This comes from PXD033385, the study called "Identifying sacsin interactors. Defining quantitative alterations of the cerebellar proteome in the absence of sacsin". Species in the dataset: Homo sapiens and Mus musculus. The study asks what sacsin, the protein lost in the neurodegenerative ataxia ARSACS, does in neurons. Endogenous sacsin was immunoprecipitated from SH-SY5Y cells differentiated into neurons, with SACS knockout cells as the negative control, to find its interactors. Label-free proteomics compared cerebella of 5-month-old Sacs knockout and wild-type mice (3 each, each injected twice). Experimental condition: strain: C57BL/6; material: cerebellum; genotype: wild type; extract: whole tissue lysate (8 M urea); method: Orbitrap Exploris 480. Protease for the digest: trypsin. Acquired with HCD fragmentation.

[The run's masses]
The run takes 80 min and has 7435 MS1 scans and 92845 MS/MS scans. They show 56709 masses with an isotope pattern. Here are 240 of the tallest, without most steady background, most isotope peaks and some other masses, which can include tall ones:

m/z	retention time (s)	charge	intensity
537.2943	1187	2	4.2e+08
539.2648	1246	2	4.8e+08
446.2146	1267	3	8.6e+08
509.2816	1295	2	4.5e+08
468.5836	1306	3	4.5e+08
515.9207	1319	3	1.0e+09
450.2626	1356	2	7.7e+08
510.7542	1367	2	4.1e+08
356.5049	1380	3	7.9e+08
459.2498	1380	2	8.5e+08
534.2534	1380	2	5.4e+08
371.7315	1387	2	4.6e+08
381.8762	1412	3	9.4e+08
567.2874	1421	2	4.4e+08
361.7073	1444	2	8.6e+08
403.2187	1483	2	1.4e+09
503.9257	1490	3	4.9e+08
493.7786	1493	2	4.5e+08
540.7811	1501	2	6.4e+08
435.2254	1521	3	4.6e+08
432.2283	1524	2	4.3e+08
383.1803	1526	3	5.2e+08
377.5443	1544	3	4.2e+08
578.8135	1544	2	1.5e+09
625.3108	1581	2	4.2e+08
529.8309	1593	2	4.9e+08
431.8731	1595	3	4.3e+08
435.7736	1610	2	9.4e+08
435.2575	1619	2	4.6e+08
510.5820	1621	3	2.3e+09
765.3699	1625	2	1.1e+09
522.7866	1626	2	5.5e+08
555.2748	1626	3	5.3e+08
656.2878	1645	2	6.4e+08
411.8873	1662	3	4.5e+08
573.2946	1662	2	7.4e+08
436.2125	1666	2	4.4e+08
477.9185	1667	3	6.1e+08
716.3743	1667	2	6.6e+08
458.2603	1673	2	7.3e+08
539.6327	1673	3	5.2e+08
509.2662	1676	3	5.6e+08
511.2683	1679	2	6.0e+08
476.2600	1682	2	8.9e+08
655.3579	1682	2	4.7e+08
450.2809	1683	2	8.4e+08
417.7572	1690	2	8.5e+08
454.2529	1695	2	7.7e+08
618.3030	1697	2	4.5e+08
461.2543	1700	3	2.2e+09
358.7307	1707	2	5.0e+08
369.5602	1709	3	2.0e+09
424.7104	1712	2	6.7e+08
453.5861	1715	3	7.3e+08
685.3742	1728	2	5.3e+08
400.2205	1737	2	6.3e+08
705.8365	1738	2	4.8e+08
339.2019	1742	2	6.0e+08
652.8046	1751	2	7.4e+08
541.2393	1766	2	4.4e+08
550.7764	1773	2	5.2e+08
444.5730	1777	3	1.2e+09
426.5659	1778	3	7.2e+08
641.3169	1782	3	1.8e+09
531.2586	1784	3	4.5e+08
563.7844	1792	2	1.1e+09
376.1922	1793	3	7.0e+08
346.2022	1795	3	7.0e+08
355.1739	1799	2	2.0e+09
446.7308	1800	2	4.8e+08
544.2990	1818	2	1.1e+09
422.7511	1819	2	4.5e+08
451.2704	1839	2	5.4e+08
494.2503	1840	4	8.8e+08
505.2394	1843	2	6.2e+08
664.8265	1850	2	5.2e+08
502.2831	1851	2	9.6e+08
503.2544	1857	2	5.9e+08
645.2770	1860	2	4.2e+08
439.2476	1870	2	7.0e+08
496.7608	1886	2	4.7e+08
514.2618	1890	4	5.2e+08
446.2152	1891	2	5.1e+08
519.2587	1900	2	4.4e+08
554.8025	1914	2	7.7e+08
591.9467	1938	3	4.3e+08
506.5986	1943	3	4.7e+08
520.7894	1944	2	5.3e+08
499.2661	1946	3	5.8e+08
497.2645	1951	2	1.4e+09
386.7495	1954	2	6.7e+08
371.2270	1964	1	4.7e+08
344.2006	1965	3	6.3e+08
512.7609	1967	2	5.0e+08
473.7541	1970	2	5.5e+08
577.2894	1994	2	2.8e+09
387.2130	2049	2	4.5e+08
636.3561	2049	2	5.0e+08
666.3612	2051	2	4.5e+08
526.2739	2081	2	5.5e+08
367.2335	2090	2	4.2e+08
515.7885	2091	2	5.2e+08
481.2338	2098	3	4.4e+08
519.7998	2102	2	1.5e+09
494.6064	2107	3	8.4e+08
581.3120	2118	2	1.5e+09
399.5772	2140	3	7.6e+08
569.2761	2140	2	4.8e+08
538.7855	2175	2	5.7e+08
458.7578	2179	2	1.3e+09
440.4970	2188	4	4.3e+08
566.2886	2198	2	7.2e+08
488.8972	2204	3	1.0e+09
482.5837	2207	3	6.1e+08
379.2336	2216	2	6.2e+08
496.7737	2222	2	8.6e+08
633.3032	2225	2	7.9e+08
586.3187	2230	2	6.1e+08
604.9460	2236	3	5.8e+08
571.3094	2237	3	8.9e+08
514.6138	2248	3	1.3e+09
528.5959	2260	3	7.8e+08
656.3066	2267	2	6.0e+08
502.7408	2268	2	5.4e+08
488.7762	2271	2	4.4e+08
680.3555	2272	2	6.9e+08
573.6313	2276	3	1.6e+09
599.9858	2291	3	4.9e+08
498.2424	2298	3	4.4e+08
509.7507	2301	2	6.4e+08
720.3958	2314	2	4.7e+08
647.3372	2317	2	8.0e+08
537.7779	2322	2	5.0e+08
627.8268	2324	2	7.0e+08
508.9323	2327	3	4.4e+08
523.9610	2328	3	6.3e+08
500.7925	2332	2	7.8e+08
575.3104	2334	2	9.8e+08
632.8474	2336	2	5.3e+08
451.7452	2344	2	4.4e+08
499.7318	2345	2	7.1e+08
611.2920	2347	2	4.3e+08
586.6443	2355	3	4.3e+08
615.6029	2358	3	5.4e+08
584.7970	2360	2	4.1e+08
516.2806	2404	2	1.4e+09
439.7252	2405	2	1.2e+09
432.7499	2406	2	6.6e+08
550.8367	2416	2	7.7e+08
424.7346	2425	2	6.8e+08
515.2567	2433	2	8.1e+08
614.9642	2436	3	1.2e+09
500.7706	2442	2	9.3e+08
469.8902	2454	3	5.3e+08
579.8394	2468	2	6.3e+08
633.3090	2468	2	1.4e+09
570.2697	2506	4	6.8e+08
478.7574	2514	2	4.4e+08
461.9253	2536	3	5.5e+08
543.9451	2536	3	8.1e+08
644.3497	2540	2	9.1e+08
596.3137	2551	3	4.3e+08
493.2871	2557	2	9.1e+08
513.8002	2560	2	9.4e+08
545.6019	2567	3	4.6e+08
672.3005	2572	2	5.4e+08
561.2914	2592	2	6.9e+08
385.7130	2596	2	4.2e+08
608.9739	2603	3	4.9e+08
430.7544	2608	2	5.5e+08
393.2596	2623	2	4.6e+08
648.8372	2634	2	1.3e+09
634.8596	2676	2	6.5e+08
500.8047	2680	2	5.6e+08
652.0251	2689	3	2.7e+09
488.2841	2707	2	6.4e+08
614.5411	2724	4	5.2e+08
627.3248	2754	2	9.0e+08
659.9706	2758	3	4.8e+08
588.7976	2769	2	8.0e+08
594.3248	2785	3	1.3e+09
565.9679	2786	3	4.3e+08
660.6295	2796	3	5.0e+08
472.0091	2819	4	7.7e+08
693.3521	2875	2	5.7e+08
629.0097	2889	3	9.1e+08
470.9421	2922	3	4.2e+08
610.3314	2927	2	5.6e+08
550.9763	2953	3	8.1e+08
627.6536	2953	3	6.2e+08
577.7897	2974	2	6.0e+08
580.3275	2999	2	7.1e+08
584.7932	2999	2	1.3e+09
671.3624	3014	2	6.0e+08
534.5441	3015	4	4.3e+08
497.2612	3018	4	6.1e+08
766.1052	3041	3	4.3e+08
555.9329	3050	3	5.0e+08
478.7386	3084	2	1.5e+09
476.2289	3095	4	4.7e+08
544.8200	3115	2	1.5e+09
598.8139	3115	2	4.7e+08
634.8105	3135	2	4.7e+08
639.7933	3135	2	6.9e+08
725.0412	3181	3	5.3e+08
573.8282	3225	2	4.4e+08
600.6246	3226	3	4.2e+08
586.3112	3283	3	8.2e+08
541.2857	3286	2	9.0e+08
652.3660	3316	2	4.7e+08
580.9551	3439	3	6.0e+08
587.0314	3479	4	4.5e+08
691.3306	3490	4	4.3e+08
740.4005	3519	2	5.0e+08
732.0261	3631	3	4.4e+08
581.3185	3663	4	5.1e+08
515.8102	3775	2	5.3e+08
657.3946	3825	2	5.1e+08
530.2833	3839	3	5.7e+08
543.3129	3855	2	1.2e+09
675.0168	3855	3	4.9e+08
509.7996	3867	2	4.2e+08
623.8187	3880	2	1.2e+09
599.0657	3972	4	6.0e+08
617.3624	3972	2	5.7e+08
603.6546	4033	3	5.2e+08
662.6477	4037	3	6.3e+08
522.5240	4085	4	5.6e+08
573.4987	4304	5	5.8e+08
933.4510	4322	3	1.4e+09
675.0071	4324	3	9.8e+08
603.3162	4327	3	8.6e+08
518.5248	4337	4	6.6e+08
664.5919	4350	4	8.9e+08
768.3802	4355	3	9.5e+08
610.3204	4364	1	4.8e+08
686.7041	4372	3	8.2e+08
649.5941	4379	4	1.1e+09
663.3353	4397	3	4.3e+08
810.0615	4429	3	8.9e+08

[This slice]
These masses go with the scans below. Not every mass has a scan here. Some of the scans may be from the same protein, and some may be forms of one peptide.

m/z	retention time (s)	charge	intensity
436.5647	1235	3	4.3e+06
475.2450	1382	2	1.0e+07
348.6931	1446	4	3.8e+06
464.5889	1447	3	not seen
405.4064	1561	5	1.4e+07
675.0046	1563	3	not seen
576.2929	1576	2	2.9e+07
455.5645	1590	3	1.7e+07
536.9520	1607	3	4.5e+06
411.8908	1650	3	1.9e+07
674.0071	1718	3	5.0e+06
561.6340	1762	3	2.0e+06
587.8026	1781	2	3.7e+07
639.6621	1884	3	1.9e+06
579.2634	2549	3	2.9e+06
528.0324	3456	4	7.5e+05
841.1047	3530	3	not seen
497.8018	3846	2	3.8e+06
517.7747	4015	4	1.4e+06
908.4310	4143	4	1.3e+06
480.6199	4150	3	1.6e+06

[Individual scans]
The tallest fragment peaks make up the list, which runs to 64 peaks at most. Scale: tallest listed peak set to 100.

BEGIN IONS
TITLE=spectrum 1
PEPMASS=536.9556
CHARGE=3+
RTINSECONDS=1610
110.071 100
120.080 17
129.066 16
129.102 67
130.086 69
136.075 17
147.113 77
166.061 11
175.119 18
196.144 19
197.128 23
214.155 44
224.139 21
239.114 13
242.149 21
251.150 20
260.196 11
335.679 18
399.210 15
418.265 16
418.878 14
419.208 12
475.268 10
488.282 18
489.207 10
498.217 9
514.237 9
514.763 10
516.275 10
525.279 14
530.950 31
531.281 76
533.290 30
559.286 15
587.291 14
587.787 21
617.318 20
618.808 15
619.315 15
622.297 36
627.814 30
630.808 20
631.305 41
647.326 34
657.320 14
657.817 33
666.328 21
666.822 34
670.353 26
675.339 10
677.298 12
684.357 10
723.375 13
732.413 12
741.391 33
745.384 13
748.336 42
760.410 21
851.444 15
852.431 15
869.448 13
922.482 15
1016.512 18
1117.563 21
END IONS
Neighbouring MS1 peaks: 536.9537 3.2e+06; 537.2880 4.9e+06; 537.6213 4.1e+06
Matched peaks: 110.07 is imm. H; 147.11 is y1; 531.28 is precursor-NH3³⁺; 130.09 is y1-NH3; 129.10 is y1-H2O; 214.16 is a2; 631.31 is b11-NH3²⁺; 666.82 is b12-NH3²⁺; 741.39 is y7; 530.95 is precursor-H2O³⁺; 627.81 is y11²⁺; 533.29 is y5; 670.35 is y6; 587.79 is b10-NH3²⁺; 1117.56 is y10; 666.33 is b12-H2O²⁺; 224.14 is b2-H2O; 242.15 is b2; 630.81 is b11-H2O²⁺; 251.15 is int. IH; 335.68 is y6²⁺; 1016.51 is y9; 120.08 is imm. F; 418.27 is y4; 559.29 is y10²⁺; 619.32 is y11-H2O²⁺ M+1; 618.81 is y11-H2O²⁺; 851.44 is b7-NH3; 922.48 is b8-NH3; 418.88 is y11³⁺; 587.29 is b10-H2O²⁺; 723.38 is b6-NH3; 239.11 is int. HT; 869.45 is y8; 260.20 is y2; 684.36 is y12²⁺; 475.27 is b4-NH3; 675.34 is b12²⁺; 514.24 is int. HTFQ
Plausible peptides:
  QLIHTFQAHDSAIK	0.99

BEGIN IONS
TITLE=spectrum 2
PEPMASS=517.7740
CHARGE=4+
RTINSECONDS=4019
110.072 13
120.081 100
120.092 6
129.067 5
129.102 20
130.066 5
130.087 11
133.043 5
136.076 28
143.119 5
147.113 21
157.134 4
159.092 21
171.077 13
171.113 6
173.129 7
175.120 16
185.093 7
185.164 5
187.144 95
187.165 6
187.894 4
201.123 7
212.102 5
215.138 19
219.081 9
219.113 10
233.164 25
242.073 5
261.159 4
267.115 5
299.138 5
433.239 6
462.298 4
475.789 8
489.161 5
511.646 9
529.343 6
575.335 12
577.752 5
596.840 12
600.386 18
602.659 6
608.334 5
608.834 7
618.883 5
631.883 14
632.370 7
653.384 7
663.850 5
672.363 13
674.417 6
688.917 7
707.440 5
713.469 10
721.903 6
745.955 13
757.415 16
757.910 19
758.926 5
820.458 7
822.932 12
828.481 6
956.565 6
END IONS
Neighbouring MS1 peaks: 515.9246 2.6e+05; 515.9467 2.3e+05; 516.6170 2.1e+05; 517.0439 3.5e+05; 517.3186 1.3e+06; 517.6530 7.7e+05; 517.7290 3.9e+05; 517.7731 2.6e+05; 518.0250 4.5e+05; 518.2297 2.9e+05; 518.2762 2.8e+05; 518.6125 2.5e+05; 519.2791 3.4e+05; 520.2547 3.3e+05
Matched peaks: 120.08 is imm. F; 136.08 is imm. Y; 233.16 is a2; 757.91 is y12²⁺ M+1; 175.12 is y1; 757.42 is y12²⁺; 672.36 is y10²⁺; 110.07 is imm. H; 822.93 is y13²⁺; 608.83 is y9²⁺ M+1; 721.90 is y11²⁺; 608.33 is y9²⁺; 663.85 is y10-NH3²⁺; 261.16 is b2
Plausible peptides:
  FIYMAVQHYIETLQRR	0.90
Likely also present: RRPALGWLAQLLR, charge 3, m/z 517.32; its peaks: 529.34 is y4; 600.39 is y5; 713.47 is y6; 956.57 is y8

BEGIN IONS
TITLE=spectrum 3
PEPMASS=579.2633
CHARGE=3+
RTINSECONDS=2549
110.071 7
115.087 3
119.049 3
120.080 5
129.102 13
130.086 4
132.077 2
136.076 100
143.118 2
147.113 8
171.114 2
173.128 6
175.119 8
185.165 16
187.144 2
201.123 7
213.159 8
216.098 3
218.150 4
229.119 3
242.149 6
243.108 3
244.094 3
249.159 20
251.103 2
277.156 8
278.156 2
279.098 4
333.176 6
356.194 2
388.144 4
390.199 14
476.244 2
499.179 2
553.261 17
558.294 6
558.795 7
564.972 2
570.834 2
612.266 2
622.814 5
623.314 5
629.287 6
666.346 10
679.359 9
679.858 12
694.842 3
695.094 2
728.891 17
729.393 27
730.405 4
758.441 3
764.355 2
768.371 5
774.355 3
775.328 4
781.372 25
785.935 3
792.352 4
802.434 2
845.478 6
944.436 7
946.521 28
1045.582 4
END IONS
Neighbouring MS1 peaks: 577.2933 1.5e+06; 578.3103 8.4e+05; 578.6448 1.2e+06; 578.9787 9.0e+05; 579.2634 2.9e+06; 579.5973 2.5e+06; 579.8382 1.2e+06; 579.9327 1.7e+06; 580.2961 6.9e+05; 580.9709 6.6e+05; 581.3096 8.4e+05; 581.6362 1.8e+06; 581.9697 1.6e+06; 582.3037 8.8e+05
Matched peaks: 136.08 is imm. Y; 781.37 is y7; 249.16 is int. LY-CO; 553.26 is y5; 390.20 is y4; 129.10 is y1-H2O; 666.35 is y6; 147.11 is y1; 277.16 is int. LY; 944.44 is y8; 201.12 is int. DL-CO; 242.15 is b2; 333.18 is y3; 629.29 is b6; 388.14 is int. NTGD; 775.33 is b7-NH3; 279.10 is int. DY; 130.09 is y1-NH3; 792.35 is b7; 216.10 is int. NT; 243.11 is int. QN; 229.12 is int. DL; 244.09 is int. GGE; 251.10 is int. DY-CO; 764.36 is a7; 356.19 is b3; 612.27 is b6-NH3; 499.18 is int. GDYY
Plausible peptides:
  IQNTGDYYDLYGGEK	0.99

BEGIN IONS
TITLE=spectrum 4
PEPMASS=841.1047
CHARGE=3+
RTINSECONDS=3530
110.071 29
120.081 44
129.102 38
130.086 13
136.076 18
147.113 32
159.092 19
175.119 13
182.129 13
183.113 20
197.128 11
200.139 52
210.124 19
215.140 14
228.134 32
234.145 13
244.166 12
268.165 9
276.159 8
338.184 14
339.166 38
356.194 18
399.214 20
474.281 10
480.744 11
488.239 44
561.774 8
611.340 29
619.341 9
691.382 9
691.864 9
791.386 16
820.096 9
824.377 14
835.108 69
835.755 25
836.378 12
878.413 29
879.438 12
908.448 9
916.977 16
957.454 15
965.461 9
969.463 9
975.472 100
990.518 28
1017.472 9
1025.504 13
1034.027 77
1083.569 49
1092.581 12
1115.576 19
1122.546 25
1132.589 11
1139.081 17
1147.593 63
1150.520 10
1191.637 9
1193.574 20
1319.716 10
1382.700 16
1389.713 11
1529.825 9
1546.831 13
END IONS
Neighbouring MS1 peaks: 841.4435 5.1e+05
Matched peaks: 975.47 is y10; 1034.03 is y20²⁺; 835.11 is precursor-H2O³⁺; 1147.59 is y22²⁺; 200.14 is a2; 1083.57 is y21²⁺; 488.24 is y10²⁺; 120.08 is imm. F; 339.17 is b3-NH3; 129.10 is y1-H2O; 228.13 is b2; 147.11 is y1; 878.41 is y9; 990.52 is y19²⁺; 1122.55 is y11; 1193.57 is y12; 210.12 is b2-H2O; 1115.58 is b10-NH3; 356.19 is b3; 1139.08 is y22-NH3²⁺; 791.39 is y8; 916.98 is y18²⁺; 957.45 is y10-H2O; 338.18 is b3-H2O; 130.09 is y1-NH3; 234.15 is y2; 1025.50 is y20-NH3²⁺; 1546.83 is b14; 197.13 is int. PV; 1389.71 is y14; 619.34 is y6; 691.38 is b13-H2O²⁺; 268.17 is int. PVA; 1529.83 is b14-NH3; 561.77 is y11²⁺
Plausible peptides:
  QVQVSFSSRIPVAFPSGDANSLSK	0.99

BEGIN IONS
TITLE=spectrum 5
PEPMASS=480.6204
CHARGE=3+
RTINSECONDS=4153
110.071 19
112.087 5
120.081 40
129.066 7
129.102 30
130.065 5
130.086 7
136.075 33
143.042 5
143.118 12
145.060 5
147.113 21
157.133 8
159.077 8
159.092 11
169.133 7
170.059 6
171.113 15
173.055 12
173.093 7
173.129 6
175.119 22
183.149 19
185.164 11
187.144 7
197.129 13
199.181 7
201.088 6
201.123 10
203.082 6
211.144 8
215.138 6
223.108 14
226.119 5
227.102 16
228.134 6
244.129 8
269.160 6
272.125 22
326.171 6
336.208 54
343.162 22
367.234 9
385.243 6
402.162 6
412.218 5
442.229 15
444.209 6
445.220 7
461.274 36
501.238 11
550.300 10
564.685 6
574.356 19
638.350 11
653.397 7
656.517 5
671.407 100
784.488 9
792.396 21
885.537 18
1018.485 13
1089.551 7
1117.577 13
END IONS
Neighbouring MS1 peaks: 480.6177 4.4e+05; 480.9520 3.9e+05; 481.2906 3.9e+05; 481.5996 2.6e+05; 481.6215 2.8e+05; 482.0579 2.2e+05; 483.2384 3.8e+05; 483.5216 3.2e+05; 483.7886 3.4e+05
Matched peaks: 671.41 is y7; 336.21 is y7²⁺; 461.27 is y5; 129.10 is y1-H2O; 272.13 is b3; 343.16 is b4; 147.11 is y1; 574.36 is y6; 183.15 is int. LP-CO; 885.54 is y9; 442.23 is b5; 171.11 is int. VA; 197.13 is int. IT-H2O; 143.12 is int. VA-CO; 173.06 is b2; 638.35 is b7-H2O; 201.12 is int. SI; 784.49 is y8; 244.13 is a3; 211.14 is int. LP; 187.14 is int. IT-CO; 130.09 is y1-NH3; 653.40 is y7-H2O; 215.14 is int. IT; 385.24 is int. AVIT; 173.13 is int. SI-CO; 228.13 is int. GVA; 412.22 is int. PLGGS; 145.06 is a2
Plausible peptides:
  DGVAVITLPLGGSIK	0.99

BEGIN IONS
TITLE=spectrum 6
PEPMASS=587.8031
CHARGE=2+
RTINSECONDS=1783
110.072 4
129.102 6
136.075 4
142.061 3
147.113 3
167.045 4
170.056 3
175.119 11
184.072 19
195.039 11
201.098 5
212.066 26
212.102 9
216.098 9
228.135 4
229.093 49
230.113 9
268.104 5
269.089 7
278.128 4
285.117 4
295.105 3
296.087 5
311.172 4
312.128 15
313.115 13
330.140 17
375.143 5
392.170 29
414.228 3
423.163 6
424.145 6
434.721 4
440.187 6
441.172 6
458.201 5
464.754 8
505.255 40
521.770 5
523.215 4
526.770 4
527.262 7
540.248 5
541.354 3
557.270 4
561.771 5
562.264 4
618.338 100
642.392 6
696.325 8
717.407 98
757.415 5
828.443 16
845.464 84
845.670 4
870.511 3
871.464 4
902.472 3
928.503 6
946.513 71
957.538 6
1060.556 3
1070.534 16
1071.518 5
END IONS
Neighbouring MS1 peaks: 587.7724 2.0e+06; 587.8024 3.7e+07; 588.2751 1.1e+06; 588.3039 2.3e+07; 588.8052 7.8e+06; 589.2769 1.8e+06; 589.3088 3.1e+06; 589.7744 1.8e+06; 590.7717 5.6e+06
Matched peaks: 618.34 is y5; 717.41 is y6; 845.46 is y7; 946.51 is y8; 229.09 is b2; 505.26 is y4; 392.17 is y3; 212.07 is b2-NH3; 330.14 is b3; 828.44 is y7-NH3; 312.13 is b3-H2O; 313.12 is b3-NH3; 175.12 is y1; 216.10 is int. NT; 212.10 is int. TQ-H2O; 230.11 is int. TQ; 464.75 is y8-H2O²⁺; 440.19 is b4-H2O; 928.50 is y8-H2O; 441.17 is b4-NH3; 458.20 is b4; 201.10 is a2; 375.14 is y3-NH3; 278.13 is y2; 228.14 is int. QV; 557.27 is b5; 1060.56 is y9
Plausible peptides:
  NNTQVLINCR	0.99

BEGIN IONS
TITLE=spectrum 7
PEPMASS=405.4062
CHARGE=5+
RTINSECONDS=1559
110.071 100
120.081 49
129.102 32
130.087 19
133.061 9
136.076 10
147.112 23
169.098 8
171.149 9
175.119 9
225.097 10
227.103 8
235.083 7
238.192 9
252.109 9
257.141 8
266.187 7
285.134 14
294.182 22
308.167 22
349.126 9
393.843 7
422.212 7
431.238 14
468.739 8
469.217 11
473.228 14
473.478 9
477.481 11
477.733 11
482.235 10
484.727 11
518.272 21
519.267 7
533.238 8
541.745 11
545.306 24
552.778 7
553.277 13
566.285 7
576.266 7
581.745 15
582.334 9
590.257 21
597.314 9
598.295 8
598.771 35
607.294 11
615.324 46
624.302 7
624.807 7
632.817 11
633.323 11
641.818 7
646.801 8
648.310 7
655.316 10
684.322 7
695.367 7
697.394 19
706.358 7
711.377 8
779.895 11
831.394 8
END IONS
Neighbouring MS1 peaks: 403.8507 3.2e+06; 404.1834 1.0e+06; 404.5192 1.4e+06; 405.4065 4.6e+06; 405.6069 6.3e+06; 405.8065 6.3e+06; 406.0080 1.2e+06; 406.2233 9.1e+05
Matched peaks: 110.07 is imm. H; 120.08 is imm. F; 615.32 is y5; 129.10 is y1-H2O; 147.11 is y1; 294.18 is y2; 308.17 is y5²⁺; 518.27 is y4; 130.09 is y1-NH3; 285.13 is int. HF; 431.24 is y3; 477.73 is y8-NH3²⁺; 779.90 is y12²⁺; 469.22 is int. PSHF; 225.10 is int. SH; 252.11 is int. NH; 597.31 is y5-H2O; 711.38 is y6-NH3; 598.30 is y5-NH3; 257.14 is int. HF-CO; 648.31 is b10²⁺; 706.36 is y11²⁺
Plausible peptides:
  VNNHFFHRENLPSHFK	0.99

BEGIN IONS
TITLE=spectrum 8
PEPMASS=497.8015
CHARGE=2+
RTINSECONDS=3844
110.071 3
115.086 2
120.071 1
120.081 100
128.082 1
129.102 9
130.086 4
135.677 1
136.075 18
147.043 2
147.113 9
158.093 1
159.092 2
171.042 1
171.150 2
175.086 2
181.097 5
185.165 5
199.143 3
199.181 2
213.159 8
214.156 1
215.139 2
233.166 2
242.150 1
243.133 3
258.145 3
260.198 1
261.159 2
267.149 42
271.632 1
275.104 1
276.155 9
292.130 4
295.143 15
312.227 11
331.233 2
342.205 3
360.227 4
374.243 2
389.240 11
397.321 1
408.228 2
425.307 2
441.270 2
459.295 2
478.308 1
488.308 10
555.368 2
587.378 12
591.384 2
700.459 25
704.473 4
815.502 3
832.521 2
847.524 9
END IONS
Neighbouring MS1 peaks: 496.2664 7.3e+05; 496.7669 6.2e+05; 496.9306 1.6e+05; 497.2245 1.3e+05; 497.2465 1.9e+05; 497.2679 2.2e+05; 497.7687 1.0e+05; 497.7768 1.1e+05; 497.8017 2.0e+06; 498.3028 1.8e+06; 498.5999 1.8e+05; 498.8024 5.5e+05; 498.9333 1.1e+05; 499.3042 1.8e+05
Matched peaks: 120.08 is imm. F; 267.15 is a2; 700.46 is y6; 295.14 is b2; 587.38 is y5; 312.23 is int. LVV; 389.24 is y3; 488.31 is y4; 847.52 is y7; 129.10 is y1-H2O; 147.11 is y1; 276.16 is y2; 213.16 is int. LV; 185.17 is int. LV-CO; 360.23 is int. FLV; 130.09 is y1-NH3; 258.15 is y2-H2O; 243.13 is int. IE; 199.14 is int. VV; 261.16 is int. FL; 233.17 is int. FL-CO; 441.27 is int. VVIE; 408.23 is b3; 459.30 is int. FLVV; 215.14 is int. IE-CO; 171.15 is int. VV-CO
Plausible peptides:
  FFLVVIEK	0.99

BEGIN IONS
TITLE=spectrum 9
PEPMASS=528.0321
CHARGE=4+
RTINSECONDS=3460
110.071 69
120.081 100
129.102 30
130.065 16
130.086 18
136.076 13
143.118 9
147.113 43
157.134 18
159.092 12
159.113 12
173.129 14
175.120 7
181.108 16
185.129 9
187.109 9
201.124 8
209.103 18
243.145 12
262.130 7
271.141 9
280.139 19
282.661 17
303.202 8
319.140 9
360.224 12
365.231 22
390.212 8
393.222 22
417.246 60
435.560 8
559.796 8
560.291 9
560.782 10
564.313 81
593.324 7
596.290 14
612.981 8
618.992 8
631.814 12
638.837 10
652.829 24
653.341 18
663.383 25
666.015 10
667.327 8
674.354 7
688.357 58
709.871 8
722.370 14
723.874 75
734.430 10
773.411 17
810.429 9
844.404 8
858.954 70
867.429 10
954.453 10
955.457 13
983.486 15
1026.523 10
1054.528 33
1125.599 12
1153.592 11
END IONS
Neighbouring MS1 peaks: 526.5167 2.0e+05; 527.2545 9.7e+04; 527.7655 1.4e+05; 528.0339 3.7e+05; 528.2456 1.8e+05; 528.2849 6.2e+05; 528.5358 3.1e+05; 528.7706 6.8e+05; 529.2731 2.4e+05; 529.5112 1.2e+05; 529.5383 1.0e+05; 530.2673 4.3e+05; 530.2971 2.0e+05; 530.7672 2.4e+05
Matched peaks: 120.08 is imm. F; 564.31 is y6; 723.87 is b13²⁺; 858.95 is y16²⁺; 110.07 is imm. H; 417.25 is y5; 688.36 is b12²⁺; 147.11 is y1; 129.10 is y1-H2O; 663.38 is y7; 393.22 is b4; 365.23 is a4; 280.14 is int. AAH; 157.13 is a2; 209.10 is int. AH; 130.09 is y1-NH3; 282.66 is y6²⁺; 773.41 is b14²⁺; 181.11 is int. AH-CO; 159.09 is imm. W; 360.22 is y4; 666.02 is y19³⁺; 271.14 is int. GGGV; 185.13 is b2; 810.43 is y15²⁺; 319.14 is int. FGGG; 559.80 is b10²⁺; 303.20 is y3; 435.56 is b11³⁺
Plausible peptides:
  LAAHPLNNRMWAAVFGGGVK	0.99

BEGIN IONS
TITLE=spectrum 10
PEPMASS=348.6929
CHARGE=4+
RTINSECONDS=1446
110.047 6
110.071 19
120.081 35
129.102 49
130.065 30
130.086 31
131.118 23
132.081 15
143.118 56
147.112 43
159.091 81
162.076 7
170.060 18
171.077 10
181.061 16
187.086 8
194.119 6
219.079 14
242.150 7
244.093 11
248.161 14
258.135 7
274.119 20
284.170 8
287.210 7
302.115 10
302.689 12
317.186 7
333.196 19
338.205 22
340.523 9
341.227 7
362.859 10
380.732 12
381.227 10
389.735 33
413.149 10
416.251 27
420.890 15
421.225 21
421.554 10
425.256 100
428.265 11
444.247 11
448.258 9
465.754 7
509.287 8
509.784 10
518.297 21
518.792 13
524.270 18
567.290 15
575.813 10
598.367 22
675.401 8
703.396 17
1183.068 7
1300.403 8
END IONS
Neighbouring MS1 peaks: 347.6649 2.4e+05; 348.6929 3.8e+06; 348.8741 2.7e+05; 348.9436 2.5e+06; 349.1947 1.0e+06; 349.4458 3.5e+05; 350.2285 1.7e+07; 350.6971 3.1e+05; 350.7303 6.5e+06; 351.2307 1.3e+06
Matched peaks: 425.26 is y7²⁺; 159.09 is imm. W; 129.10 is y1-H2O; 147.11 is y1; 389.74 is y6²⁺; 130.09 is y1-NH3; 518.30 is y8²⁺; 333.20 is y5²⁺; 110.07 is imm. H; 567.29 is y9-NH3²⁺; 509.78 is y8-NH3²⁺; 381.23 is y3; 575.81 is y9²⁺; 284.17 is y2; 509.29 is y4; 242.15 is b2
Plausible peptides:
  LQDWALRQPHK	0.99

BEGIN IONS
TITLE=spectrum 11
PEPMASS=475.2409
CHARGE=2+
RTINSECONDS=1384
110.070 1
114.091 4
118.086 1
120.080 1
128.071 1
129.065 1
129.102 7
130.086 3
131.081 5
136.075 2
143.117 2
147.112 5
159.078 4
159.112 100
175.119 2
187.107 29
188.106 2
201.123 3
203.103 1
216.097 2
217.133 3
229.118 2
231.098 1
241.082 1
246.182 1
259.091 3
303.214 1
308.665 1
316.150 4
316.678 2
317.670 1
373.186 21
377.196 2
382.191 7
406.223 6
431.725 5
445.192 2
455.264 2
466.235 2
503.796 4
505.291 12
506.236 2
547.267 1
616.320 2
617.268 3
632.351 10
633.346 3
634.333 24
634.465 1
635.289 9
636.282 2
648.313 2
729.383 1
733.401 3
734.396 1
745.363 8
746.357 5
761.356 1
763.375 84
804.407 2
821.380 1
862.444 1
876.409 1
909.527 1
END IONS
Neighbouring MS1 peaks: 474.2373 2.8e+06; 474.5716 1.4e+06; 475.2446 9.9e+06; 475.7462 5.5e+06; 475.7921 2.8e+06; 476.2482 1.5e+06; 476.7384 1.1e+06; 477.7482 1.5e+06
Matched peaks: 159.11 is a2; 763.38 is y6; 187.11 is b2; 634.33 is y5; 373.19 is y6-H2O²⁺; 505.29 is y4; 745.36 is y6-H2O; 382.19 is y6²⁺; 431.73 is y7²⁺; 316.15 is b3; 259.09 is int. EE; 201.12 is int. VE-CO; 175.12 is y1; 229.12 is int. VE; 466.24 is precursor-H2O²⁺; 616.32 is y5-H2O; 445.19 is b4; 241.08 is int. EE-H2O; 231.10 is int. EE-CO; 862.44 is y7; 308.67 is y5-H2O²⁺; 303.21 is y2; 317.67 is y5²⁺
Plausible peptides:
  SVEEAMKR	0.99

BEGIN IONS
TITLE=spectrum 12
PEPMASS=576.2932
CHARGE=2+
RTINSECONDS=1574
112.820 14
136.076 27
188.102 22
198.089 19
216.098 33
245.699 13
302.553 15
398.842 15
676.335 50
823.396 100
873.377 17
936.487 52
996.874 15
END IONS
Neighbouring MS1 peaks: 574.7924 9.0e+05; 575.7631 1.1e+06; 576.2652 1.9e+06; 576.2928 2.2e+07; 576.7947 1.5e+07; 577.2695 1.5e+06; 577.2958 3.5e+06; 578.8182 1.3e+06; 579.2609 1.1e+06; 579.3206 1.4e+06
Matched peaks: 823.40 is y7; 936.49 is y8; 676.34 is y6; 216.10 is b2; 188.10 is a2; 198.09 is b2-H2O
Plausible peptides:
  NTLFVSNNSR	0.90

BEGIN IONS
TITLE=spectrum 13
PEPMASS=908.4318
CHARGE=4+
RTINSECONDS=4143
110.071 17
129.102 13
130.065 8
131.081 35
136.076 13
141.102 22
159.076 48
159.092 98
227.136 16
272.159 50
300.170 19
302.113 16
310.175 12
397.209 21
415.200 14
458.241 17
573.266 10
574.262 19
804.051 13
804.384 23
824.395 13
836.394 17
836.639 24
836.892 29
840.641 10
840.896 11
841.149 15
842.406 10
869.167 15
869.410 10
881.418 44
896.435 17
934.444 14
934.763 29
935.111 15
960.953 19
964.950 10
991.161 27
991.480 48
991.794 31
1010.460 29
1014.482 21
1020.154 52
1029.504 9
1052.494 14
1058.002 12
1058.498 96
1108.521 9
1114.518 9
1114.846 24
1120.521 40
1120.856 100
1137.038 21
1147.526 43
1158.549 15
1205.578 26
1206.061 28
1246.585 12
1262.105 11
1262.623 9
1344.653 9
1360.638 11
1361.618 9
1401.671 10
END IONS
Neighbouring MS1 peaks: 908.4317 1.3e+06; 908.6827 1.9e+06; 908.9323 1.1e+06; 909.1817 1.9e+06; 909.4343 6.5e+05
Matched peaks: 1120.86 is y31³⁺ M+1; 159.09 is imm. W; 1058.50 is y30³⁺; 1020.15 is y29³⁺; 272.16 is b3; 159.08 is b2; 881.42 is y8; 1147.53 is y10; 1120.52 is y31³⁺; 131.08 is a2; 1010.46 is y9; 1205.58 is y23²⁺; 804.38 is y23³⁺ M+1; 1137.04 is y22²⁺; 397.21 is y3; 574.26 is y10²⁺; 300.17 is int. LW; 960.95 is y18²⁺; 110.07 is imm. H; 458.24 is b4; 302.11 is int. WD; 841.15 is y31⁴⁺ M+2; 934.44 is y26³⁺; 415.20 is int. LWD; 804.05 is y23³⁺; 136.08 is imm. Y; 824.40 is y7; 129.10 is y1-H2O; 1058.00 is y20²⁺; 310.18 is y2; 1246.59 is y11; 840.90 is y31⁴⁺ M+1; 1262.11 is y24²⁺; 1360.64 is y12; 840.64 is y31⁴⁺; 573.27 is b5; 1108.52 is y21²⁺; 1029.50 is y19²⁺
Plausible peptides:
  SALWDSGLDYLHGTGHGVGSFLNVHEGPC(cam)GISYK	0.99

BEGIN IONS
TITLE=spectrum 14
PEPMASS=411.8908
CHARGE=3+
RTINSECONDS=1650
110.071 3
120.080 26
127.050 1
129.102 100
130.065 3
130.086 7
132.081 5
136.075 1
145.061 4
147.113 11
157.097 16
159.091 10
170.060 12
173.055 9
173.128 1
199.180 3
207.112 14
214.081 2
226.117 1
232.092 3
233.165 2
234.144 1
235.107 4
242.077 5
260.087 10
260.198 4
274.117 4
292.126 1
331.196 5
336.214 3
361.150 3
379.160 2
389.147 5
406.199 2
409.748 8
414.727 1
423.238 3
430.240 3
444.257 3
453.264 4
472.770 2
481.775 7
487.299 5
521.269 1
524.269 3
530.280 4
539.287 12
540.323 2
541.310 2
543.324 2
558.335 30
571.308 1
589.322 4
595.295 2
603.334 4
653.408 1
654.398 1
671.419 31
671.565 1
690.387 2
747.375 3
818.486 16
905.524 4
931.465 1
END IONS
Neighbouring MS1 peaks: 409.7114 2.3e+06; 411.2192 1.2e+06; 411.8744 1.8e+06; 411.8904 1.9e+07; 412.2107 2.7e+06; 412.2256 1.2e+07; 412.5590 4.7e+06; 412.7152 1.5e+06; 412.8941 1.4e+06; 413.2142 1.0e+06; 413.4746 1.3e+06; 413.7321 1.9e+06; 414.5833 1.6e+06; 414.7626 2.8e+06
Matched peaks: 129.10 is a2; 671.42 is y6; 558.34 is y5; 120.08 is imm. F; 818.49 is y7; 157.10 is b2; 207.11 is int. SF-CO; 539.29 is y10²⁺; 147.11 is y1; 260.09 is int. DGS; 173.06 is int. DG; 409.75 is y7²⁺; 130.09 is y1-NH3; 481.78 is y9²⁺; 331.20 is y3; 242.08 is int. DGS-H2O; 487.30 is y4; 905.52 is y8; 145.06 is int. GS; 530.28 is y10-H2O²⁺; 453.26 is y8²⁺; 235.11 is int. SF; 336.21 is y6²⁺; 444.26 is y8-H2O²⁺; 541.31 is y5-NH3; 472.77 is y9-H2O²⁺; 540.32 is y5-H2O; 654.40 is y6-NH3; 653.41 is y6-H2O; 234.14 is y2; 127.05 is int. GS-H2O
Plausible peptides:
  GVDGSFLARPSK	0.99

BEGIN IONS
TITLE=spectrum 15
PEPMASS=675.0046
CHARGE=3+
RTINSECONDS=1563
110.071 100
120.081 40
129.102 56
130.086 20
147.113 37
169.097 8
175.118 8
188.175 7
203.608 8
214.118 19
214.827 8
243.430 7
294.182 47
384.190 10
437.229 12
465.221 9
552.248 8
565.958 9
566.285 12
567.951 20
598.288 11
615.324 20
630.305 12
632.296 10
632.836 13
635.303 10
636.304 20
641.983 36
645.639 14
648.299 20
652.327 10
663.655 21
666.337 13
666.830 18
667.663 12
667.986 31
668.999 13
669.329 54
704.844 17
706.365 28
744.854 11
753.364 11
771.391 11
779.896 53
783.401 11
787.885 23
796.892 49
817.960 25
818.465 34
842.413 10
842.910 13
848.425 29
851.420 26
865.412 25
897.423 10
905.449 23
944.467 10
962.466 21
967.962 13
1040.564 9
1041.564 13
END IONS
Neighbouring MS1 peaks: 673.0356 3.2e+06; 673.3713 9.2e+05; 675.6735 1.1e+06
Same neutral mass as scan 7, in a different charge state and at about the same time. The peaks in common include scan 7's b10²⁺, y1, y2, y5, y11²⁺ and y12²⁺.
Matched peaks: 110.07 is imm. H; 129.10 is y1-H2O; 669.33 is precursor-NH3³⁺; 779.90 is y12²⁺; 796.89 is b13²⁺; 294.18 is y2; 120.08 is imm. F; 147.11 is y1; 641.98 is y15³⁺; 848.43 is y13²⁺; 706.37 is y11²⁺; 865.41 is b14²⁺; 787.89 is b13-H2O²⁺; 905.45 is y14²⁺; 962.47 is y15²⁺; 615.32 is y5; 648.30 is b10²⁺; 130.09 is y1-NH3; 214.12 is b2; 704.84 is b11²⁺; 632.84 is y10²⁺; 669.00 is precursor-H2O³⁺; 598.29 is y5-NH3; 771.39 is y12-NH3²⁺; 753.36 is b12²⁺; 744.85 is b12-NH3²⁺; 465.22 is b4; 565.96 is y13³⁺
Plausible peptides:
  VNNHFFHRENLPSHFK	0.99

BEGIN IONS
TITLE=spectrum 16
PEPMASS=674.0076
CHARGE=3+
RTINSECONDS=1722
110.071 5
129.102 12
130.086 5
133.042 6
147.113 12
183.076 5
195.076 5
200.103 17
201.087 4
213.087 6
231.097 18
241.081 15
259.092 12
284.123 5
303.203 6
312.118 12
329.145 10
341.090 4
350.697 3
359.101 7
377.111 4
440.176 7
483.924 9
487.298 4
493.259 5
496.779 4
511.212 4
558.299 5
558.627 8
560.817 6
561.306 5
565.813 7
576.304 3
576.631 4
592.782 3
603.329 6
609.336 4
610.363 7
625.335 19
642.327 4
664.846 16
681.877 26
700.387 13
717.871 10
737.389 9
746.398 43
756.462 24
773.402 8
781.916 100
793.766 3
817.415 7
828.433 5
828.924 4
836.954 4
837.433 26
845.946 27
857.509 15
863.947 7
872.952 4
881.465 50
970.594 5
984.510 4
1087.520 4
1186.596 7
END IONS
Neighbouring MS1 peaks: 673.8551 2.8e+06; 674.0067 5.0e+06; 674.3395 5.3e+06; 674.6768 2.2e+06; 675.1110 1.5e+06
Matched peaks: 781.92 is y12²⁺; 881.47 is y14²⁺; 746.40 is y11²⁺; 845.95 is y13²⁺; 681.88 is y10²⁺; 837.43 is y13-NH3²⁺; 625.34 is y9²⁺; 231.10 is a2; 200.10 is int. AQ; 241.08 is b2-H2O; 259.09 is b2; 147.11 is y1; 129.10 is y1-H2O; 312.12 is b3-H2O; 329.15 is int. EAQ; 737.39 is y11-H2O²⁺; 773.40 is y12-NH3²⁺; 440.18 is b4-H2O; 560.82 is y8²⁺; 130.09 is y1-NH3; 183.08 is int. EA-H2O; 511.21 is b5-H2O; 201.09 is int. EA
Plausible peptides:
  EEAQAEIEQYRLQREK	0.99

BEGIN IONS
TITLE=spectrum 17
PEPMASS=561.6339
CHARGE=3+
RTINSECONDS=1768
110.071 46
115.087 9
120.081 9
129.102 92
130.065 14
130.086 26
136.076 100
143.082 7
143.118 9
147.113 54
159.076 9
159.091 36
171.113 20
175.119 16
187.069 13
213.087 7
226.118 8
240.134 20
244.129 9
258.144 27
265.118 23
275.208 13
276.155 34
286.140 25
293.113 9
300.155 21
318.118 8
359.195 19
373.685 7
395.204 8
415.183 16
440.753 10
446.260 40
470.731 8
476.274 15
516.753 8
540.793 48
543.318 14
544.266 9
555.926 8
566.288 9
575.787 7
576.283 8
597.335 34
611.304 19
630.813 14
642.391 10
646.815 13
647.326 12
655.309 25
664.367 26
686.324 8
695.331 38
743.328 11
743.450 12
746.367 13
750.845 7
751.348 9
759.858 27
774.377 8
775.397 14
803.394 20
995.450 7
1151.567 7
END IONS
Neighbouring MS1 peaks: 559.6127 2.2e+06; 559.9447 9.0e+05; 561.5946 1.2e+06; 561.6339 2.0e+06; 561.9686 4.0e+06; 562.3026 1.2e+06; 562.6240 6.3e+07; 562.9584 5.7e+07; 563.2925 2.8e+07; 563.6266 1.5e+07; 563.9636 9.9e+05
Matched peaks: 129.10 is y1-H2O; 147.11 is y1; 540.79 is b10²⁺; 110.07 is imm. H; 597.34 is b11²⁺; 130.09 is y1-NH3; 803.39 is y7; 359.20 is y3; 476.27 is b9²⁺; 543.32 is b5; 743.45 is b7; 642.39 is b6; 440.75 is b8²⁺; 244.13 is y2-H2O; 470.73 is y8²⁺
Plausible peptides:
  RSSVLVTHAELMPDK	0.99

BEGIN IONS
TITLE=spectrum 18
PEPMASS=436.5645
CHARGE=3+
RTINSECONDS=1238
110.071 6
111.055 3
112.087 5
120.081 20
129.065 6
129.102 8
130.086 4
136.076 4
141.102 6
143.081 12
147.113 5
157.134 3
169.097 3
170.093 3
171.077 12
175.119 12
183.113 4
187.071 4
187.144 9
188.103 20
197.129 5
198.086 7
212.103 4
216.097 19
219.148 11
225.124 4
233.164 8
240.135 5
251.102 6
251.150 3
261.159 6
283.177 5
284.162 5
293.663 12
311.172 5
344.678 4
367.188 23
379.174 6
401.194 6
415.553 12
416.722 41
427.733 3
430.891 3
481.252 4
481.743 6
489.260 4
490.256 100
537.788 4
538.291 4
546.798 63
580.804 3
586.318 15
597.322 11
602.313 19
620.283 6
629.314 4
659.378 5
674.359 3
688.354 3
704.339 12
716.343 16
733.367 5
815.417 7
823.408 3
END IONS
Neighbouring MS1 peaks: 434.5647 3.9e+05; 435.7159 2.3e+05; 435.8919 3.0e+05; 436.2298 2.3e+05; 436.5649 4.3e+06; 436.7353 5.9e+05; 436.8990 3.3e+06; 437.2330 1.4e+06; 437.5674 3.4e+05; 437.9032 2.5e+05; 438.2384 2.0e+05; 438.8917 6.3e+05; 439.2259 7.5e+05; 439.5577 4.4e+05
Matched peaks: 490.26 is y8²⁺; 546.80 is y9²⁺; 416.72 is y7²⁺; 367.19 is y6²⁺; 188.10 is a2; 120.08 is imm. F; 216.10 is b2; 716.34 is y6-NH3; 175.12 is y1; 597.32 is y10²⁺; 233.16 is int. LF-CO; 815.42 is y7-NH3; 198.09 is b2-H2O; 481.74 is y8-NH3²⁺; 261.16 is int. LF; 733.37 is y6; 311.17 is b3-H2O; 112.09 is imm. R-NH3; 481.25 is y8-H2O²⁺; 629.31 is y5-NH3; 538.29 is y9-NH3²⁺; 537.79 is y9-H2O²⁺; 430.89 is precursor-NH3³⁺
Plausible peptides:
  NTLFVSNNSRR	0.99

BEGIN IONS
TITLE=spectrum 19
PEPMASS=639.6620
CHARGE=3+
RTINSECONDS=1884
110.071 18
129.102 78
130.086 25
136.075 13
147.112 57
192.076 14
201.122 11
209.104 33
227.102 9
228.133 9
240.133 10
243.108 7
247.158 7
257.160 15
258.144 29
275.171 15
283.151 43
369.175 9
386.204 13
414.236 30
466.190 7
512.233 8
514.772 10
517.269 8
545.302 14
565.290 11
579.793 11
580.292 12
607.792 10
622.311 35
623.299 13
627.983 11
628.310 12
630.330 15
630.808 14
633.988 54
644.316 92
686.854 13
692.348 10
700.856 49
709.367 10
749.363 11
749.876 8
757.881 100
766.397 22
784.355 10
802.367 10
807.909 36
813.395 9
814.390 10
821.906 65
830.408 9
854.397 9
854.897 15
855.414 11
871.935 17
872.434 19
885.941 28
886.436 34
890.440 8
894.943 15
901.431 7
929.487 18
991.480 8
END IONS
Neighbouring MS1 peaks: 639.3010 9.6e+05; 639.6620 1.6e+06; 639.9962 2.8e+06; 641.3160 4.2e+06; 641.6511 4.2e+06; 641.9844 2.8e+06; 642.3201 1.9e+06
Matched peaks: 757.88 is b12²⁺; 644.32 is b10²⁺; 129.10 is y1-H2O; 821.91 is b13²⁺; 147.11 is y1; 633.99 is precursor-NH3³⁺; 700.86 is b11²⁺; 283.15 is b4²⁺; 886.44 is b14²⁺ M+1; 258.14 is y2-NH3; 885.94 is b14²⁺; 130.09 is y1-NH3; 872.43 is y7-H2O; 110.07 is imm. H; 871.94 is y14-H2O²⁺; 257.16 is y2-H2O; 275.17 is y2; 386.20 is y3-NH3; 580.29 is b9²⁺ M+1; 565.29 is b4; 749.36 is b12-NH3²⁺; 579.79 is b9²⁺; 692.35 is b11-NH3²⁺; 228.13 is int. LN; 813.40 is b13-NH3²⁺; 890.44 is y7; 991.48 is y8; 517.27 is y4; 243.11 is int. NQ
Plausible peptides:
  RHRDFLTTMELNQQK	0.99

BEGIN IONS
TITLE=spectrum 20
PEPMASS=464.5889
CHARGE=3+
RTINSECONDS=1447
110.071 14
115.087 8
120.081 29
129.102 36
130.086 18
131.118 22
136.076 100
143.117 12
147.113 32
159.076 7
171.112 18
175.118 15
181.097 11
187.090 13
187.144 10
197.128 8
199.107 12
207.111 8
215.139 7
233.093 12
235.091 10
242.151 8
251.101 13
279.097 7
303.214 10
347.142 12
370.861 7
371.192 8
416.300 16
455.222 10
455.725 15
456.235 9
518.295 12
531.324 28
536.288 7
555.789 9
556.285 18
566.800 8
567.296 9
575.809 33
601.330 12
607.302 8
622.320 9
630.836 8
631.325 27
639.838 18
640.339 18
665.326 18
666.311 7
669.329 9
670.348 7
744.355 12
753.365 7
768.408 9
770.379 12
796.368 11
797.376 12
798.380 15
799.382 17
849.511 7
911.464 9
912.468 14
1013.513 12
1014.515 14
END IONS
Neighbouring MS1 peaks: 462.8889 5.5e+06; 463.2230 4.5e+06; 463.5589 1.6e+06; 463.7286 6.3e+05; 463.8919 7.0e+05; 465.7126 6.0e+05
Same neutral mass as scan 10, at another charge and at about the same time. The peaks in common include that scan's b2, y1, y8²⁺ and y9²⁺.
Matched peaks: 129.10 is y1-H2O; 575.81 is y9²⁺; 147.11 is y1; 631.33 is y10-NH3²⁺; 130.09 is y1-NH3; 640.34 is y10²⁺ M+1; 639.84 is y10²⁺; 110.07 is imm. H; 518.30 is y8²⁺; 567.30 is y9-NH3²⁺; 242.15 is b2; 566.80 is y9-H2O²⁺; 630.84 is y10-H2O²⁺; 849.51 is y7
Plausible peptides:
  LQDWALRQPHK	0.99

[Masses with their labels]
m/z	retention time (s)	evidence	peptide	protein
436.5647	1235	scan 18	NTLFVSNNSRR	Pdxp
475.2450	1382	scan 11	SVEEAMKR	Sptbn4
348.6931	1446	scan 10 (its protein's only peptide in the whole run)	LQDWALRQPHK	Gamt (rests on one peptide)
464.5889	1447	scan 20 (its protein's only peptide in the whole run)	LQDWALRQPHK	Gamt (rests on one peptide)
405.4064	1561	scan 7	VNNHFFHRENLPSHFK	Pip4k2c
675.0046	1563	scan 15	VNNHFFHRENLPSHFK	Pip4k2c
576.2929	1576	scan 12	NTLFVSNNSR	Pdxp
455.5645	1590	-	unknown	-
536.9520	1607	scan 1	QLIHTFQAHDSAIK	Dmxl2
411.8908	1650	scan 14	GVDGSFLARPSK	Ptpn11
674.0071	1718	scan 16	EEAQAEIEQYRLQREK	Atp6v1g1
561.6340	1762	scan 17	RSSVLVTHAELMPDK	Dmxl2
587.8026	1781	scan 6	NNTQVLINCR	Snrpd2
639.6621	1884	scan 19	RHRDFLTTMELNQQK	Sptbn4
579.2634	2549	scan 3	IQNTGDYYDLYGGEK	Ptpn11
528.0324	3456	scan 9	LAAHPLNNRMWAAVFGGGVK	Dmxl2
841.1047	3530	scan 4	QVQVSFSSRIPVAFPSGDANSLSK	Dmxl2
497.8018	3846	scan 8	FFLVVIEK	Dmxl2
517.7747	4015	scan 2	FIYMAVQHYIETLQRR	Ptpn11
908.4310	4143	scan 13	SALWDSGLDYLHGTGHGVGSFLNVHEGPC(cam)GISYK	Xpnpep1
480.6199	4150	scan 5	DGVAVITLPLGGSIK	Dmxl2

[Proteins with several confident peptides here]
- Scans 1, 4, 5, 8, 9 and 17: 6 peptides of DmX-like protein 2 (Dmxl2, Q8BPN8). These scans cover residues 324-338, 537-560, 893-900, 1210-1224, 2366-2385 and 2929-2942 of its 3032 residues.
- Scans 2, 3 and 14: 3 peptides of Tyrosine-protein phosphatase non-receptor type 11 (Ptpn11, P35235). These scans cover residues 24-35, 56-70 and 513-528 of its 593 residues.
- Scans 11 and 19: 2 peptides of Spectrin beta chain (Sptbn4, E9PX29). These scans cover residues 1229-1250 of its 2561 residues.
- Scans 12 and 18: 2 peptides of Chronophin (Pdxp, P60487). These scans cover residues 53-63 of its 292 residues.